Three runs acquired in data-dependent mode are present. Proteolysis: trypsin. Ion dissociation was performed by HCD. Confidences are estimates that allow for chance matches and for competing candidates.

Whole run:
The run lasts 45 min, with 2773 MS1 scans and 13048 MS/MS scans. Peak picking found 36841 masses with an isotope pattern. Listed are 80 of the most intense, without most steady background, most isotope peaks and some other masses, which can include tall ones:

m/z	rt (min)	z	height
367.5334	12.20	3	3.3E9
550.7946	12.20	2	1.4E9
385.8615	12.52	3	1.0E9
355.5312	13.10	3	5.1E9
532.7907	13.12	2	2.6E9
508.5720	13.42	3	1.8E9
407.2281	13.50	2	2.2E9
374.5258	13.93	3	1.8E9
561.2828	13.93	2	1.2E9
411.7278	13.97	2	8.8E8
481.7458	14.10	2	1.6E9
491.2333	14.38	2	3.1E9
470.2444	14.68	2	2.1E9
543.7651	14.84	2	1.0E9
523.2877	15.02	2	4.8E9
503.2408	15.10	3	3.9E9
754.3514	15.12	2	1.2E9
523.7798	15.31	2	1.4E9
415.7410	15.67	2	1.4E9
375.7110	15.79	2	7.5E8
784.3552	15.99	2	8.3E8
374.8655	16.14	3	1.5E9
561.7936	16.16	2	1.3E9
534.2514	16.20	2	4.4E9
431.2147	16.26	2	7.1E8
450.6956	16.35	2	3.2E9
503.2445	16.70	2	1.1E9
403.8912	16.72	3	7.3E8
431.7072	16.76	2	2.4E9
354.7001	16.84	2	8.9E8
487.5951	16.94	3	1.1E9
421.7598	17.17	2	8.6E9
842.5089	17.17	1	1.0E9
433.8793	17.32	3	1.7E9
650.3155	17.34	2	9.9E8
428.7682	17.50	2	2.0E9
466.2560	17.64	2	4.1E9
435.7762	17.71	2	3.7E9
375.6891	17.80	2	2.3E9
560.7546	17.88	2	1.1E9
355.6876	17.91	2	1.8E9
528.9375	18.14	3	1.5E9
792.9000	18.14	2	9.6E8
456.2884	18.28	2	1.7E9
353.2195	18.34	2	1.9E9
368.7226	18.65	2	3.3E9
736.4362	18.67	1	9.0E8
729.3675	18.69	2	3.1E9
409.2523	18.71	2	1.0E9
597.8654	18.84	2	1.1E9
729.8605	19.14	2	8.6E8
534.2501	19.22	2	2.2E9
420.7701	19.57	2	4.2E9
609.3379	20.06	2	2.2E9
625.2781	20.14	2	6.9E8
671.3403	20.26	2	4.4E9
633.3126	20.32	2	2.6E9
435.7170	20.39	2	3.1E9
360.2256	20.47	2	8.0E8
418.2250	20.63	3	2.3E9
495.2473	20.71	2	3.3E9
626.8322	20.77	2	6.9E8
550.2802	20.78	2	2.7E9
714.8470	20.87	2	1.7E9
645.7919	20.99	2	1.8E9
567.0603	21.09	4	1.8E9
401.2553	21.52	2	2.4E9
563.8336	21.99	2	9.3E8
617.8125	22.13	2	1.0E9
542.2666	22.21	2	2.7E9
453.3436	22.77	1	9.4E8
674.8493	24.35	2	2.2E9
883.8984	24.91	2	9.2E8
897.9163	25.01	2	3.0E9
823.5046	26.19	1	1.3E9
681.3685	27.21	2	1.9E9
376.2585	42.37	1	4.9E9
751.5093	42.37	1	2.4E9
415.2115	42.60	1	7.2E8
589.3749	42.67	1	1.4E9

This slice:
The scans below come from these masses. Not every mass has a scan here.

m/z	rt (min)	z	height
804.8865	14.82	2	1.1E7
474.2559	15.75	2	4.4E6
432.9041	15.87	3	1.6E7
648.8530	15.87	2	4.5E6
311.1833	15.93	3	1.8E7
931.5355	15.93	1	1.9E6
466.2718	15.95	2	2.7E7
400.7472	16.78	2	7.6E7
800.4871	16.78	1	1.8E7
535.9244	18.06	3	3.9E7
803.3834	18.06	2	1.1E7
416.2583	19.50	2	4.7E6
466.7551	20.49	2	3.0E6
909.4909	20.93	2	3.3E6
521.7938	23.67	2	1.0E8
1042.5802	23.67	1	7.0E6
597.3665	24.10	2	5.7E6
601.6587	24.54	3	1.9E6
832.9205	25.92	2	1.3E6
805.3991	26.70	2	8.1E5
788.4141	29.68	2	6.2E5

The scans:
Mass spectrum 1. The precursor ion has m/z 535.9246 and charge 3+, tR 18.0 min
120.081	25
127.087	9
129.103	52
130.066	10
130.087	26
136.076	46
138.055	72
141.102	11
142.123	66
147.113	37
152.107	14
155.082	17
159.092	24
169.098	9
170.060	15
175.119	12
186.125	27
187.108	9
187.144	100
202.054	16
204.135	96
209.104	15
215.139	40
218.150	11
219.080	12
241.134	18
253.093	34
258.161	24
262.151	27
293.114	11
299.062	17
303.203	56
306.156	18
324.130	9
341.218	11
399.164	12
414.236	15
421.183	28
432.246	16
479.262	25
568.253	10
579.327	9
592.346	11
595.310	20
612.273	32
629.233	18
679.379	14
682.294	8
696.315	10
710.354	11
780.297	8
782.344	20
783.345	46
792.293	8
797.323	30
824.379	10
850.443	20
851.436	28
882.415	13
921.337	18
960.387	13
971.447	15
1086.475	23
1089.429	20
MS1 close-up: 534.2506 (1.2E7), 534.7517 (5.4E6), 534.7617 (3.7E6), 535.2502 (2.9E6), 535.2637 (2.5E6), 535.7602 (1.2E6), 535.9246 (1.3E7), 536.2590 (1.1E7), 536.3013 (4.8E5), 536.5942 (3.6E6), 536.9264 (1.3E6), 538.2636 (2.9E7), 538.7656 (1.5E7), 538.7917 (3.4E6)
Fragment annotation: 120.081 = Imm-F, 129.103 = y1-H2O, 130.087 = y1-NH3, 136.076 = Imm-Y, 147.113 = y1, 152.107 = y3 2+, 186.125 = y2-H2O, 187.108 = y2-NH3, 187.144 = a2, 204.135 = y2, 215.139 = b2, 303.203 = y3, 306.156 = PAH internal, 324.130 = AHD internal, 414.236 = y4-H2O, 421.183 = PAHD internal, 432.246 = y4, 568.253 = PAHDF internal, 595.310 = y5, 612.273 = y10 2+, 682.294 = PAHDFN internal, 696.315 = y12 2+, 824.379 = y7, 971.447 = y8, 1086.475 = y9
Call: ITPAHDFNDYEVGK, 0.99

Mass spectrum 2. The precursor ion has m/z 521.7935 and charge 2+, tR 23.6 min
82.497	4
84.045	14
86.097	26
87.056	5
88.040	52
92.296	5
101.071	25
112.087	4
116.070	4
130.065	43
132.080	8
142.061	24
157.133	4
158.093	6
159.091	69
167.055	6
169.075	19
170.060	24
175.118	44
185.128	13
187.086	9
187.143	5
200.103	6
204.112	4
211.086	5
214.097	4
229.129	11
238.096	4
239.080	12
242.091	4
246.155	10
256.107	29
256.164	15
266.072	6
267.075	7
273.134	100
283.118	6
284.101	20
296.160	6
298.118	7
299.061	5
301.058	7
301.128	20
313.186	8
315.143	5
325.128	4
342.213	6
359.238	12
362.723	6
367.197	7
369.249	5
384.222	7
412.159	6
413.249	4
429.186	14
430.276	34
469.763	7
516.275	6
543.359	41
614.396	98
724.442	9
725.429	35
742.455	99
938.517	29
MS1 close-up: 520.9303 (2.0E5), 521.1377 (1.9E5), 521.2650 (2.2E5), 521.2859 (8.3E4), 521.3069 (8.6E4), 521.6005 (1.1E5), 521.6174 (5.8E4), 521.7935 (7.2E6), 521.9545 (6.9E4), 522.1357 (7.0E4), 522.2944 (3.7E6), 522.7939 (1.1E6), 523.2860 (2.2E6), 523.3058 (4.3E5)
Fragment annotation: 84.045 = Imm-Q-NH3, 86.097 = Imm-L/I, 87.056 = a1, 101.071 = Imm-Q, 112.087 = Imm-R-NH3, 157.133 = AL-CO internal, 158.093 = y1-NH3, 159.091 = Imm-W, 175.118 = y1, 185.128 = AL internal, 200.103 = QA internal, 229.129 = y2-NH3, 246.155 = y2, 256.164 = ALA internal, 273.134 = a2, 283.118 = b2-H2O, 284.101 = b2-NH3, 301.128 = b2, 313.186 = QAL internal, 315.143 = WQ internal, 342.213 = y3-NH3, 359.238 = y3, 369.249 = ALAL internal, 384.222 = QALA internal, 412.159 = b3-NH3, 413.249 = y4-NH3, 429.186 = b3, 430.276 = y4, 543.359 = y5, 614.396 = y6, 725.429 = y7-NH3, 742.455 = y7
Call: NWQALALAR, 0.99

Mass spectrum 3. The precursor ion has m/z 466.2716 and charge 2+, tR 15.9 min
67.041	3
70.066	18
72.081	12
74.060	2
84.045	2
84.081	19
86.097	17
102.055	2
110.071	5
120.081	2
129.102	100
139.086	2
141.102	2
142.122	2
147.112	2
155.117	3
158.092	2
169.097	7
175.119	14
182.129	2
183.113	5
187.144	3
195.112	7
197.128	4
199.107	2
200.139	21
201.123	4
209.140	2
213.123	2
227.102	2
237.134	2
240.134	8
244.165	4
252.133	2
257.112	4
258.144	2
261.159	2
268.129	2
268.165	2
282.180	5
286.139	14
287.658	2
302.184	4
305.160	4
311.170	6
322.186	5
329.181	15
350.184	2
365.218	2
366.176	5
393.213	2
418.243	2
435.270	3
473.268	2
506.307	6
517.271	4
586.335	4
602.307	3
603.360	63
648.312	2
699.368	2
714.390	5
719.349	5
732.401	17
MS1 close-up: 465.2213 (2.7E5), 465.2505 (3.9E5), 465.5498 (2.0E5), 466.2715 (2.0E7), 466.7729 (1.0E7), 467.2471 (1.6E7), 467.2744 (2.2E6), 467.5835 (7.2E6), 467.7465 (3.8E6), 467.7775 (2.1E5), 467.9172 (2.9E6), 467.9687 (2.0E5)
Fragment annotation: 70.066 = Imm-P, 84.045 = Imm-E-H2O, 84.081 = Imm-K-NH3, 86.097 = Imm-L/I, 102.055 = Imm-E, 120.081 = Imm-F, 141.102 = PA-CO internal, 158.092 = y1-NH3, 169.097 = PA internal, 175.119 = y1, 182.129 = b2-H2O, 183.113 = b2-NH3, 199.107 = EP-CO internal, 200.139 = b2, 227.102 = EP internal, 240.134 = b5-H2O 2+, 258.144 = KE internal, 261.159 = LF internal, 282.180 = PAL internal, 302.184 = y5 2+, 305.160 = y2-NH3, 311.170 = b3-H2O, 322.186 = y2, 329.181 = b3, 418.243 = y3-NH3, 435.270 = y3, 506.307 = y4, 586.335 = y5-NH3, 603.360 = y5, 714.390 = y6-H2O, 732.401 = y6
Call: AKEPALFR, 0.99
Apparently also in the isolation window: DIHVHVPEGATPK [z=3] - 147.112 = y1, 244.165 = y2, 366.176 = b3, 473.268 = y5, 602.307 = b5, 699.368 = y7

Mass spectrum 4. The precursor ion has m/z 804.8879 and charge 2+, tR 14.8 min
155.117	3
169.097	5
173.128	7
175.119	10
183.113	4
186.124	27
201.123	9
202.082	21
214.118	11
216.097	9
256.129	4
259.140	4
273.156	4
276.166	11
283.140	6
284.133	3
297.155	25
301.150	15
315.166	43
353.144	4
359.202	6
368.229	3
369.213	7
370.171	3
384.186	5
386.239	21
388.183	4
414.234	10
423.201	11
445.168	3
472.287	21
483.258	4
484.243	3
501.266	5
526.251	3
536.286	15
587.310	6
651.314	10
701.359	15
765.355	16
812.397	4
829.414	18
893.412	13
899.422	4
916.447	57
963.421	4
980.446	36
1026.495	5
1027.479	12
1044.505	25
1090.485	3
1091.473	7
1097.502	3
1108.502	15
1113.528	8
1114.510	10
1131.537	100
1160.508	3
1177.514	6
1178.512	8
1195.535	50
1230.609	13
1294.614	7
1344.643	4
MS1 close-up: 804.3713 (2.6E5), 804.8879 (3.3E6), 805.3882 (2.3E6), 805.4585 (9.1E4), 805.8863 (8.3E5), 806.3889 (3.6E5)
Fragment annotation: 173.128 = a2, 175.119 = y1, 183.113 = b2-H2O, 186.124 = NV-CO internal, 201.123 = b2, 202.082 = SN internal, 214.118 = NV internal, 216.097 = SQ internal, 259.140 = y2-NH3, 276.166 = y2, 283.140 = SNV-H2O internal, 297.155 = b3-H2O, 301.150 = SNV internal, 315.166 = b3, 359.202 = y3-CH4SO, 386.239 = a4, 388.183 = SNVS internal, 414.234 = b4, 423.201 = y3, 445.168 = SQND internal, 472.287 = y4-CH4SO, 483.258 = b5-H2O, 484.243 = b5-NH3, 501.266 = b5, 536.286 = y4, 587.310 = y5-CH4SO, 651.314 = y5, 701.359 = y6-CH4SO, 765.355 = y6, 829.414 = y7-CH4SO, 893.412 = y7, 916.447 = y8-CH4SO, 963.421 = y8-NH3, 980.446 = y8, 1044.505 = y9-CH4SO, 1090.485 = y9-H2O, 1091.473 = y9-NH3, 1108.502 = y9, 1131.537 = y10-CH4SO, 1177.514 = y10-H2O, 1178.512 = y10-NH3, 1195.535 = y10, 1230.609 = y11-CH4SO, 1294.614 = y11, 1344.643 = y12-CH4SO
Call: LSNVSQSQNDLM(ox)TR, 0.99

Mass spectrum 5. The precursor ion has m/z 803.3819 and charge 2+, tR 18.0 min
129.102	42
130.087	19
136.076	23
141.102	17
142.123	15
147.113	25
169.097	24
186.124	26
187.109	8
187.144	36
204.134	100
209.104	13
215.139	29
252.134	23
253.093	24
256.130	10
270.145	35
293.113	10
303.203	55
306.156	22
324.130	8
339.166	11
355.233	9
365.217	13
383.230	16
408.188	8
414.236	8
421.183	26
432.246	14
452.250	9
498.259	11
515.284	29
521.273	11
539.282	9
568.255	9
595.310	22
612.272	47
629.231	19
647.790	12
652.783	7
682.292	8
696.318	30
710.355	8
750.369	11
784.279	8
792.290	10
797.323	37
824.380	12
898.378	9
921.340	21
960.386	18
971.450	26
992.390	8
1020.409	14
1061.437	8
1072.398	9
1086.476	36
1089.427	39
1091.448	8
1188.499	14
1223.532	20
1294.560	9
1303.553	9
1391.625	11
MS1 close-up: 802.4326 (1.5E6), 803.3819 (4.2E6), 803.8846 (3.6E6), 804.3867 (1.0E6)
Same neutral mass as scan 1, in a different charge state and at about the same time. Shared peaks include scan 1's y3, y4, y5, y7, y8, y9, y10 2+ and y12 2+.
Fragment annotation: 129.102 = y1-H2O, 130.087 = y1-NH3, 136.076 = Imm-Y, 141.102 = PA-CO internal, 147.113 = y1, 169.097 = PA internal, 186.124 = y2-H2O, 187.109 = y2-NH3, 187.144 = a2, 204.134 = y2, 209.104 = AH internal, 215.139 = b2, 252.134 = TPA-H2O internal, 253.093 = HD internal, 270.145 = TPA internal, 293.113 = YE internal, 303.203 = y3, 306.156 = PAH internal, 324.130 = AHD internal, 355.233 = a4, 365.217 = b4-H2O, 383.230 = b4, 414.236 = y4-H2O, 421.183 = PAHD internal, 432.246 = y4, 568.255 = PAHDF internal, 595.310 = y5, 612.272 = y10 2+, 647.790 = y11 2+, 682.292 = PAHDFN internal, 696.318 = y12 2+, 824.380 = y7, 971.450 = y8, 1086.476 = y9, 1223.532 = y10, 1294.560 = y11, 1303.553 = b11, 1391.625 = y12
Call: ITPAHDFNDYEVGK, 0.99

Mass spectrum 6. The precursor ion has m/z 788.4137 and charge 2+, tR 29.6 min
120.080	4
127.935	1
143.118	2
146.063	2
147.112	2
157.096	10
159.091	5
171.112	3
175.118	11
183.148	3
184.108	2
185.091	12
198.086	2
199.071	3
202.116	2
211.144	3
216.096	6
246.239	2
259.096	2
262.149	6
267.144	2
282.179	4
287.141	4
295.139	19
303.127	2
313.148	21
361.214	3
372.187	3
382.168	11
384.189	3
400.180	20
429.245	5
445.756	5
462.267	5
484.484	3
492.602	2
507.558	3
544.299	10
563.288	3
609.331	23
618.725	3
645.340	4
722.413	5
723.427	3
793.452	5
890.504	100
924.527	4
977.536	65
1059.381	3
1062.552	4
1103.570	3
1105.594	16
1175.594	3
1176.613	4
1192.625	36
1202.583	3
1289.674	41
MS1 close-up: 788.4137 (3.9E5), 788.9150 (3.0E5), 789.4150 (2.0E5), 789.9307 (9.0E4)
Fragment annotation: 120.080 = Imm-F, 146.063 = a1, 157.096 = PS-CO internal, 175.118 = y1, 183.148 = LP-CO internal, 185.091 = PS internal, 198.086 = SQ-H2O internal, 211.144 = LP internal, 216.096 = SQ internal, 262.149 = y2, 282.179 = PAI internal, 287.141 = b2, 295.139 = PSQ-H2O internal, 303.127 = SQS internal, 313.148 = PSQ internal, 361.214 = y3, 384.189 = b3, 400.180 = PSQS internal, 429.245 = PAIF internal, 445.756 = y8 2+, 462.267 = y4, 544.299 = y10-H2O 2+, 609.331 = y5, 645.340 = y12 2+, 722.413 = y6, 793.452 = y7, 890.504 = y8, 977.536 = y9, 1105.594 = y10, 1175.594 = y11-NH3, 1192.625 = y11, 1289.674 = y12
Call: (ac)-MLPSQSPAIFTVSR, 0.99

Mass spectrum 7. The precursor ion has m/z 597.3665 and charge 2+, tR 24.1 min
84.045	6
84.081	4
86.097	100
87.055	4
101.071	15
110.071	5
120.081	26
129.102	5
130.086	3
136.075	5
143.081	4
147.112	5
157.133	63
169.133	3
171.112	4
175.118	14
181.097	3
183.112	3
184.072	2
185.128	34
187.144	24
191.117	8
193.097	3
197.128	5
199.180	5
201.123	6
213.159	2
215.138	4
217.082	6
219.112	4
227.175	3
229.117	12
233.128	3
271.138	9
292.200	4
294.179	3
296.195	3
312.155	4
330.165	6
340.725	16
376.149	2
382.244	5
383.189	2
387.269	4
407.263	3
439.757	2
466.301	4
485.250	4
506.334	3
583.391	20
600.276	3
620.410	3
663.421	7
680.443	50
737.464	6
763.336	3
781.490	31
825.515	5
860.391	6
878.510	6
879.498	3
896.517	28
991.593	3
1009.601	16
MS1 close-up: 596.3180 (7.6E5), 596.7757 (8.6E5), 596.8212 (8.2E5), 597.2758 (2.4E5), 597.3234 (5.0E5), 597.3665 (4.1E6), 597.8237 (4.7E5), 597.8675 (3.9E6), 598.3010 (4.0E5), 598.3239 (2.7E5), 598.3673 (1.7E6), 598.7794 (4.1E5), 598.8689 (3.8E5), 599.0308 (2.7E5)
Fragment annotation: 86.097 = Imm-L/I, 157.133 = a2, 169.133 = PV-CO internal, 175.118 = y1, 185.128 = b2, 197.128 = PV internal, 199.180 = II-CO internal, 201.123 = ID-CO internal, 213.159 = VL internal, 217.082 = DT internal, 227.175 = II internal, 229.117 = ID internal, 292.200 = y5 2+, 294.179 = PPV internal, 312.155 = IDT-H2O internal, 330.165 = IDT internal, 340.725 = y6 2+, 382.244 = y7-H2O 2+, 387.269 = y3, 407.263 = PPVL internal, 439.757 = y8-H2O 2+, 506.334 = PPVLV internal, 583.391 = y5, 663.421 = y6-NH3, 680.443 = y6, 781.490 = y7, 878.510 = y8-H2O, 879.498 = y8-NH3, 896.517 = y8, 991.593 = y9-H2O, 1009.601 = y9
Call: AIIDTPPVLVR, 0.99
Apparently also in the isolation window: FANPYDFYR [z=2] - 219.112 = b2, 485.250 = y3, 600.276 = y4, 763.336 = y5, 860.391 = y6

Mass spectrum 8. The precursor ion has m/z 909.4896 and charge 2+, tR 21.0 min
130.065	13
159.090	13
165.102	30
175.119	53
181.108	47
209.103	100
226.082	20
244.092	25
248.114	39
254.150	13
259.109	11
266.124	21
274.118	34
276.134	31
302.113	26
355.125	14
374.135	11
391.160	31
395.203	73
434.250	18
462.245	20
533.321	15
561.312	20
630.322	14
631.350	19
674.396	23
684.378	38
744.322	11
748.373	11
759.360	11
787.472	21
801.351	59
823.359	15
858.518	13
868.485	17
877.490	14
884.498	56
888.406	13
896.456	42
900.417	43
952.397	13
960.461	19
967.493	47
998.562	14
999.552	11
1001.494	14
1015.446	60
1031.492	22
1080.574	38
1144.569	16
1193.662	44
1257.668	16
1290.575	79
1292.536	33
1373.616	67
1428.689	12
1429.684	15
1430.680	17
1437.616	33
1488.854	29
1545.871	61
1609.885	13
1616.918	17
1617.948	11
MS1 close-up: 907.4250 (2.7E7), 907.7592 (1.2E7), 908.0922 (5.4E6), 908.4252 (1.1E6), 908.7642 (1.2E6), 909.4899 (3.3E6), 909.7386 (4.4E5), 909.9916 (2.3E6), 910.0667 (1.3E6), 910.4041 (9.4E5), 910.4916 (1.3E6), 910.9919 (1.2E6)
Fragment annotation: 175.119 = y1, 181.108 = a2, 209.103 = b2, 248.114 = b3-H2O, 254.150 = GPV internal, 266.124 = b3, 434.250 = a5, 462.245 = b5, 533.321 = a6, 561.312 = b6, 674.396 = b7, 684.378 = y6-CH4SO, 748.373 = y6, 858.518 = b9, 877.490 = precursor-CH4SO 2+, 896.456 = y8-CH4SO, 960.461 = y8, 967.493 = y9-CH4SO, 1031.492 = y9, 1080.574 = y10-CH4SO, 1144.569 = y10, 1193.662 = y11-CH4SO, 1257.668 = y11, 1488.854 = y14-CH4SO, 1545.871 = y15-CH4SO, 1616.918 = y16-CH4SO
Call: HAGPVVLIAPDM(ox)QNALR, 0.99

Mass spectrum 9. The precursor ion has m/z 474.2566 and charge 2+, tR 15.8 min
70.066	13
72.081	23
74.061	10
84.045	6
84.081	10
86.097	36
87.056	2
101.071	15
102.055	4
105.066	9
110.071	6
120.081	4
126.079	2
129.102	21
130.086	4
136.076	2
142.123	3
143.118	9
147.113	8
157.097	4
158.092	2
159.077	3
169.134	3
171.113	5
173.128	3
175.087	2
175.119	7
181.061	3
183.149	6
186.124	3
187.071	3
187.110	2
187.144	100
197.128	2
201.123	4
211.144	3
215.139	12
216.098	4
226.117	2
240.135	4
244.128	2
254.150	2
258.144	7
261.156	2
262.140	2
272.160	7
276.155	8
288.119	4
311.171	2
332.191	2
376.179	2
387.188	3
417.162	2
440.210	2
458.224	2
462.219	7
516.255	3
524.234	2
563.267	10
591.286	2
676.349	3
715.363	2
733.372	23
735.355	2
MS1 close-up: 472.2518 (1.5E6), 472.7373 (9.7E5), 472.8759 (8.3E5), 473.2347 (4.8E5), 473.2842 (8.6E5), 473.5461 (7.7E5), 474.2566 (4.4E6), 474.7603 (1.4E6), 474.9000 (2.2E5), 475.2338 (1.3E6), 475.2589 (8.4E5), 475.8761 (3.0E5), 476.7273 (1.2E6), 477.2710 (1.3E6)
Fragment annotation: 74.061 = a1, 84.045 = Imm-E-H2O, 84.081 = Imm-K-NH3, 86.097 = Imm-L/I, 102.055 = Imm-E, 129.102 = y1-H2O, 130.086 = y1-NH3, 143.118 = LG-CO internal, 147.113 = y1, 159.077 = TG internal, 171.113 = LG internal, 187.071 = GE internal, 187.144 = a2, 197.128 = b2-H2O, 215.139 = b2, 254.150 = b3-H2O, 258.144 = y2-H2O, 272.160 = b3, 276.155 = y2, 288.119 = TGE internal, 387.188 = y3-H2O, 417.162 = TGEE internal, 462.219 = y4, 563.267 = y5, 676.349 = y6, 715.363 = y7-H2O, 733.372 = y7
Call: TLGLTGEEK, 0.99

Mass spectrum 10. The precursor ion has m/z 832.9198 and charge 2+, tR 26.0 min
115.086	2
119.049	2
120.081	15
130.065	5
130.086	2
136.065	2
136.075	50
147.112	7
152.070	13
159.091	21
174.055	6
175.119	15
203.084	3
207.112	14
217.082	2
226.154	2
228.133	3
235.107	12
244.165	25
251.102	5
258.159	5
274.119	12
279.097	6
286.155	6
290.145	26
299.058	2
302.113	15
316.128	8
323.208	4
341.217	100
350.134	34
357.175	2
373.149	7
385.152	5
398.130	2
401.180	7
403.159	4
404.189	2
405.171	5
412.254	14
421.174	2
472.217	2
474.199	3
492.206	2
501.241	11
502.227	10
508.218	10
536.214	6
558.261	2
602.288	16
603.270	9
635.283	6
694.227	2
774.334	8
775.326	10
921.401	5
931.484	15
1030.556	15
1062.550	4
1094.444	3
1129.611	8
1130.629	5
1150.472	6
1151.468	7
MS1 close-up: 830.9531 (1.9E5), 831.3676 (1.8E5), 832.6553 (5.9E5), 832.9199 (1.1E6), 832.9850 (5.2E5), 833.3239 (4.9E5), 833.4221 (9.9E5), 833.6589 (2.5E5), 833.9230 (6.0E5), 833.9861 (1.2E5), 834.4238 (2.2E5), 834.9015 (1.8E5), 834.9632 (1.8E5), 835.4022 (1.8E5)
Fragment annotation: 130.086 = y1-NH3, 136.075 = Imm-Y, 147.112 = y1, 159.091 = Imm-W, 207.112 = a2, 226.154 = y2-H2O, 228.133 = VQ internal, 235.107 = b2, 244.165 = y2, 258.159 = WV-CO internal, 274.119 = DW-CO internal, 286.155 = WV internal, 302.113 = DW internal, 323.208 = y3-H2O, 341.217 = y3, 350.134 = b3, 357.175 = VQE internal, 373.149 = ADW internal, 401.180 = DWV internal, 403.159 = QEY-H2O internal, 412.254 = y4, 421.174 = QEY internal, 472.217 = ADWV internal, 492.206 = QEYA internal, 508.218 = a4, 536.214 = b4, 635.283 = b5, 931.484 = y8, 1030.556 = y9
Call: YADWVVVQEYAPPK, 0.99

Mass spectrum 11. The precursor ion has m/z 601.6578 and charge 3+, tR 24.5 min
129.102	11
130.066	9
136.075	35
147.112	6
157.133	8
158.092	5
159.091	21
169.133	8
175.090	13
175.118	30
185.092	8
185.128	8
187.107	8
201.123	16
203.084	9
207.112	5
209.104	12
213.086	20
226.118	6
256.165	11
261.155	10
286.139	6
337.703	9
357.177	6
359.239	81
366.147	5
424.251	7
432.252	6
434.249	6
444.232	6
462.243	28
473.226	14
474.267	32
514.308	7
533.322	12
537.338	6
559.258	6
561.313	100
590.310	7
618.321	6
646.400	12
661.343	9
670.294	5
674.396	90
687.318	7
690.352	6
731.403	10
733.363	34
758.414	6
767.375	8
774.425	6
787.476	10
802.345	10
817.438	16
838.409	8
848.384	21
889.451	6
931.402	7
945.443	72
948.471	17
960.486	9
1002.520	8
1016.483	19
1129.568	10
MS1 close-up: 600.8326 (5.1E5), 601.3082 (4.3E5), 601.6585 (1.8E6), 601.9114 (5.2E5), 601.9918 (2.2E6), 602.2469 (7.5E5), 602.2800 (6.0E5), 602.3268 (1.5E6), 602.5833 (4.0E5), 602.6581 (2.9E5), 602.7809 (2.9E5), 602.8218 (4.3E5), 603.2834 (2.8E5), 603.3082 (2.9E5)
Relative to scan 8, the neutral mass is about 15.01 Da lighter. Shared peaks include that scan's b2, b5, b6, b7 and y1. Shifted by that mass: that scan's y6 to 733.363, y8 to 945.443, y9 to 1016.483, y10 to 1129.568.
Fragment annotation: 157.133 = IA-CO internal, 158.092 = y1-NH3, 175.118 = y1, 185.092 = PD-CO internal, 185.128 = IA internal, 209.104 = b2, 213.086 = PD internal, 226.118 = AGP internal, 337.703 = b7 2+, 359.239 = y3, 434.249 = a5, 444.232 = b5-H2O, 462.243 = b5, 473.226 = y8 2+, 474.267 = y4, 533.322 = a6, 561.313 = b6, 646.400 = a7, 674.396 = b7, 733.363 = y6, 787.476 = b8, 848.384 = y7, 945.443 = y8, 1016.483 = y9, 1129.568 = y10
Call: HAGPVVLIAPDMQN(deam)ALR, 0.99

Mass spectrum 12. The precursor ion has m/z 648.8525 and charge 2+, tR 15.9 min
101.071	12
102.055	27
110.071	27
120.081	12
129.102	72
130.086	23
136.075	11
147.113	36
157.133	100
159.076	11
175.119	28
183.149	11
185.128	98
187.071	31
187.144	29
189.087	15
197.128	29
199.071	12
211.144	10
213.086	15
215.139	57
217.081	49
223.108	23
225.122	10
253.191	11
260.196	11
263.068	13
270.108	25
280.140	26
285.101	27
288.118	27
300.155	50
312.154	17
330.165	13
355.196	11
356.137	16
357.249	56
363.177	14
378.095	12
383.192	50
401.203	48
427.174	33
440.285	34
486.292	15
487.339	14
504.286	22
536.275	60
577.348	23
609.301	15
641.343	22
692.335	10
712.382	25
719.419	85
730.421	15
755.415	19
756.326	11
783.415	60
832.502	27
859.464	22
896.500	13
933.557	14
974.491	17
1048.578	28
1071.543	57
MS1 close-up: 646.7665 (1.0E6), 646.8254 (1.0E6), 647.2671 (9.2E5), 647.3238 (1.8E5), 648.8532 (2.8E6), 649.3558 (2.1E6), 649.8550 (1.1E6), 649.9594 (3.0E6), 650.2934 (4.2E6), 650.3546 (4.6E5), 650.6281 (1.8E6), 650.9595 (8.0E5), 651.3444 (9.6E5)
Fragment annotation: 110.071 = Imm-H, 129.102 = y1-H2O, 130.086 = y1-NH3, 147.113 = y1, 157.133 = a2, 185.128 = b2, 260.196 = y2, 270.108 = ADT-H2O internal, 280.140 = AAH internal, 288.118 = ADT internal, 300.155 = b3, 312.154 = DTI-H2O internal, 330.165 = DTI internal, 356.137 = AHM(ox) internal, 357.249 = y3, 383.192 = b4-H2O, 401.203 = b4, 427.174 = AAHM(ox) internal, 440.285 = y4-CH4SO, 504.286 = y4, 577.348 = y5-CH4SO, 641.343 = y5, 712.382 = y6, 719.419 = y7-CH4SO, 783.415 = y7, 832.502 = y8-CH4SO, 896.500 = y8, 1048.578 = y10-CH4SO
Call: LADTIAAHM(ox)PLK, 0.99

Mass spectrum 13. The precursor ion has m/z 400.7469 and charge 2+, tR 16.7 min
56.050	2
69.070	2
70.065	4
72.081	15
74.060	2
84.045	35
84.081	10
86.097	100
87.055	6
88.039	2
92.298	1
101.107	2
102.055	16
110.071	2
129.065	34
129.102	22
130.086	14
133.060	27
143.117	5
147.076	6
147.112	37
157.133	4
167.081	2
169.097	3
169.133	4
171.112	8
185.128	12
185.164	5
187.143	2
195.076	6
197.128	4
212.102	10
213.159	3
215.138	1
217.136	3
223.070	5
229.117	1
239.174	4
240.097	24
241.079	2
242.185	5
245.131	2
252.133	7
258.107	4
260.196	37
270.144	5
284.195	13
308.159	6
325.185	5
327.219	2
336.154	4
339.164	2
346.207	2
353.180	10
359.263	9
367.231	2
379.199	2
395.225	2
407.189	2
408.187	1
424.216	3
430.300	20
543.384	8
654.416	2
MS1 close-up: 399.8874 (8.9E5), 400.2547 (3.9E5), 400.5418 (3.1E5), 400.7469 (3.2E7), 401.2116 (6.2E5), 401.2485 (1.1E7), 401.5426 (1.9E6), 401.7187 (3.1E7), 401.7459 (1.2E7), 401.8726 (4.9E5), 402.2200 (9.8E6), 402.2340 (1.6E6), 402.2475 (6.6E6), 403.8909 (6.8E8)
Fragment annotation: 72.081 = Imm-V, 84.045 = Imm-E-H2O, 84.081 = Imm-K-NH3, 86.097 = Imm-L/I, 101.107 = Imm-K, 102.055 = a1, 129.102 = y1-H2O, 130.086 = y1-NH3, 143.117 = AV-CO internal, 147.112 = y1, 157.133 = IA-CO internal, 171.112 = AV internal, 185.128 = IA internal, 185.164 = VL-CO internal, 213.159 = VL internal, 240.097 = b2-H2O, 241.079 = b2-NH3, 242.185 = y2-H2O, 258.107 = b2, 260.196 = y2, 284.195 = IAV internal, 353.180 = b3-H2O, 359.263 = y3, 424.216 = b4-H2O, 430.300 = y4, 543.384 = y5, 654.416 = y6-NH3
Call: EQIAVLK, 0.99

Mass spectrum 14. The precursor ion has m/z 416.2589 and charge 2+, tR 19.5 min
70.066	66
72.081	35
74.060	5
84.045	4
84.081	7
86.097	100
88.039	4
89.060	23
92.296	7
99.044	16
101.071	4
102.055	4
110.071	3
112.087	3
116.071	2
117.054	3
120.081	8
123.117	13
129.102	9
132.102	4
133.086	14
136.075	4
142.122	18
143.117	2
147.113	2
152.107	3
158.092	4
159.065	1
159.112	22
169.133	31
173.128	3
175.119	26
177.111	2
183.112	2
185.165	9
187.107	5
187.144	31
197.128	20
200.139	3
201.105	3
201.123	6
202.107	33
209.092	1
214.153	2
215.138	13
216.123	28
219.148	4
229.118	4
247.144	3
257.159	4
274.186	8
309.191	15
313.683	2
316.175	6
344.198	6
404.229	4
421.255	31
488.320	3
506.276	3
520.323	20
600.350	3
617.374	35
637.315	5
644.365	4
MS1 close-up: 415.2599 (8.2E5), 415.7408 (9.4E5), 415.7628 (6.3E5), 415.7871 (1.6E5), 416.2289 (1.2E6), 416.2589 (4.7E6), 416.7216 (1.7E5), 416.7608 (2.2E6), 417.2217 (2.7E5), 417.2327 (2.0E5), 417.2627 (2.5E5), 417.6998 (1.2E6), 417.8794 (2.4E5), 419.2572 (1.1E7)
Fragment annotation: 70.066 = Imm-P, 72.081 = Imm-V, 74.060 = Imm-T, 86.097 = Imm-L/I, 112.087 = Imm-R-NH3, 120.081 = Imm-F, 158.092 = y1-NH3, 175.119 = y1, 187.144 = a2, 197.128 = b2-H2O, 215.138 = b2, 219.148 = VF-CO internal, 247.144 = VF internal, 257.159 = y2-NH3, 274.186 = y2, 309.191 = y5 2+, 344.198 = PVF internal, 404.229 = y3-NH3, 421.255 = y3, 520.323 = y4, 600.350 = y5-NH3, 617.374 = y5
Call: ITPVFVR, 0.98

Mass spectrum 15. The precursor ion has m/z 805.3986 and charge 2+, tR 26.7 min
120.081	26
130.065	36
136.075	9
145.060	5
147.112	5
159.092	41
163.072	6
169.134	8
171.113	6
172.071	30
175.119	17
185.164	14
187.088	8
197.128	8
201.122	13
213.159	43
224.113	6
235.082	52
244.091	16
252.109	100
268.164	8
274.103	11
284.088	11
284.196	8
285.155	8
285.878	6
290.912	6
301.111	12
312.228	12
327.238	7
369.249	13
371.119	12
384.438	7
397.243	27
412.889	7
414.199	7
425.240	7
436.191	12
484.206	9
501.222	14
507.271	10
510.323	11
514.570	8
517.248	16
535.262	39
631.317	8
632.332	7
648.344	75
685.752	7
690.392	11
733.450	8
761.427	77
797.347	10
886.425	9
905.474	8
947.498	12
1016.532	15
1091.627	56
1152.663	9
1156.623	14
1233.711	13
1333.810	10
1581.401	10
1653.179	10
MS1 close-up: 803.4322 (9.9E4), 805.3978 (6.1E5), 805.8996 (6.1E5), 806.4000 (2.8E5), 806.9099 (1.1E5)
Fragment annotation: 145.060 = y2-H2O, 159.092 = Imm-W, 163.072 = y2, 171.113 = LG internal, 172.071 = GN internal, 185.164 = VI-CO internal, 201.122 = SL internal, 213.159 = VI internal, 224.113 = a2, 235.082 = b2-NH3, 244.091 = NE internal, 252.109 = b2, 274.103 = y3-H2O, 285.155 = LGN internal, 301.111 = GNE internal, 397.243 = PSVI internal, 414.199 = LGNE internal, 436.191 = b4, 517.248 = b5-H2O, 535.262 = b5, 631.317 = b6-NH3, 648.344 = b6, 761.427 = b7, 947.498 = b8, 1016.532 = b9-H2O
Call: NHPSVIIWSLGNESG, 0.99

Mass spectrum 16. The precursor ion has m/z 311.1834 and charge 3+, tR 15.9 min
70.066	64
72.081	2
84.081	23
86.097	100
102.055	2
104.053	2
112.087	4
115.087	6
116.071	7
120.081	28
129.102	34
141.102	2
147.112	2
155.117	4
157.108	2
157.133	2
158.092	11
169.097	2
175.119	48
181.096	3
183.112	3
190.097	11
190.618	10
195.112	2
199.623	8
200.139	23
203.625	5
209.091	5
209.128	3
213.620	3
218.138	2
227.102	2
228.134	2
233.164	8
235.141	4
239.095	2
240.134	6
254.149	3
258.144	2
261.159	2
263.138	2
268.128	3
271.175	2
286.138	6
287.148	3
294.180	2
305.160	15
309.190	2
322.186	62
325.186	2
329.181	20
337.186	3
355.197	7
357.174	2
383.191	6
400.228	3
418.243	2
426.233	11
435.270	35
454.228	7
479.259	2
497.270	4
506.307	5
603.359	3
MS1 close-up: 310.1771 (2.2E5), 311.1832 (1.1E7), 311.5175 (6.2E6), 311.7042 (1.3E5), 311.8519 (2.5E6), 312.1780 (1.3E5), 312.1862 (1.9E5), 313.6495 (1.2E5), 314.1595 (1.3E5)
Same neutral mass as scan 3, at another charge and at about the same time. The peaks in common include scan 3's b2, b3, y1, y2, y3, y4 and y5.
Fragment annotation: 70.066 = Imm-P, 84.081 = Imm-K-NH3, 86.097 = Imm-L/I, 102.055 = Imm-E, 112.087 = Imm-R-NH3, 120.081 = Imm-F, 141.102 = PA-CO internal, 157.108 = y1-H2O, 158.092 = y1-NH3, 169.097 = PA internal, 175.119 = y1, 183.112 = b2-NH3, 200.139 = b2, 209.091 = EP-H2O internal, 213.620 = b4 2+, 218.138 = y3 2+, 227.102 = EP internal, 233.164 = LF-CO internal, 240.134 = b5-H2O 2+, 258.144 = KE internal, 261.159 = LF internal, 305.160 = y2-NH3, 322.186 = y2, 329.181 = b3, 337.186 = KEP-H2O internal, 355.197 = KEP internal, 418.243 = y3-NH3, 426.233 = b4, 435.270 = y3, 479.259 = b5-H2O, 497.270 = b5, 506.307 = y4, 603.359 = y5
Call: AKEPALFR, 0.99

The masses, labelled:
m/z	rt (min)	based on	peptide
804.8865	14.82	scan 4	LSNVSQSQNDLM(ox)TR
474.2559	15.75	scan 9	TLGLTGEEK
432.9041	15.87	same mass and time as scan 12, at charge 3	LADTIAAHM(ox)PLK
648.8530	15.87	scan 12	LADTIAAHM(ox)PLK
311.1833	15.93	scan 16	AKEPALFR
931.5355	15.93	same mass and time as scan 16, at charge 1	AKEPALFR
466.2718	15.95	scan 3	AKEPALFR
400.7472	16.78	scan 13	EQIAVLK
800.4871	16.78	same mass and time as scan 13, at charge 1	EQIAVLK
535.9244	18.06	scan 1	ITPAHDFNDYEVGK
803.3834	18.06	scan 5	ITPAHDFNDYEVGK
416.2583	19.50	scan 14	ITPVFVR
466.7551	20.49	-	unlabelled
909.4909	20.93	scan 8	HAGPVVLIAPDM(ox)QNALR
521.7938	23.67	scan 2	NWQALALAR
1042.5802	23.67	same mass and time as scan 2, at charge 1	NWQALALAR
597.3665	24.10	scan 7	AIIDTPPVLVR
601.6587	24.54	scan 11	HAGPVVLIAPDMQN(deam)ALR
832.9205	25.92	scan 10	YADWVVVQEYAPPK
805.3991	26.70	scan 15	NHPSVIIWSLGNESG
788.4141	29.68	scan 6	(ac)-MLPSQSPAIFTVSR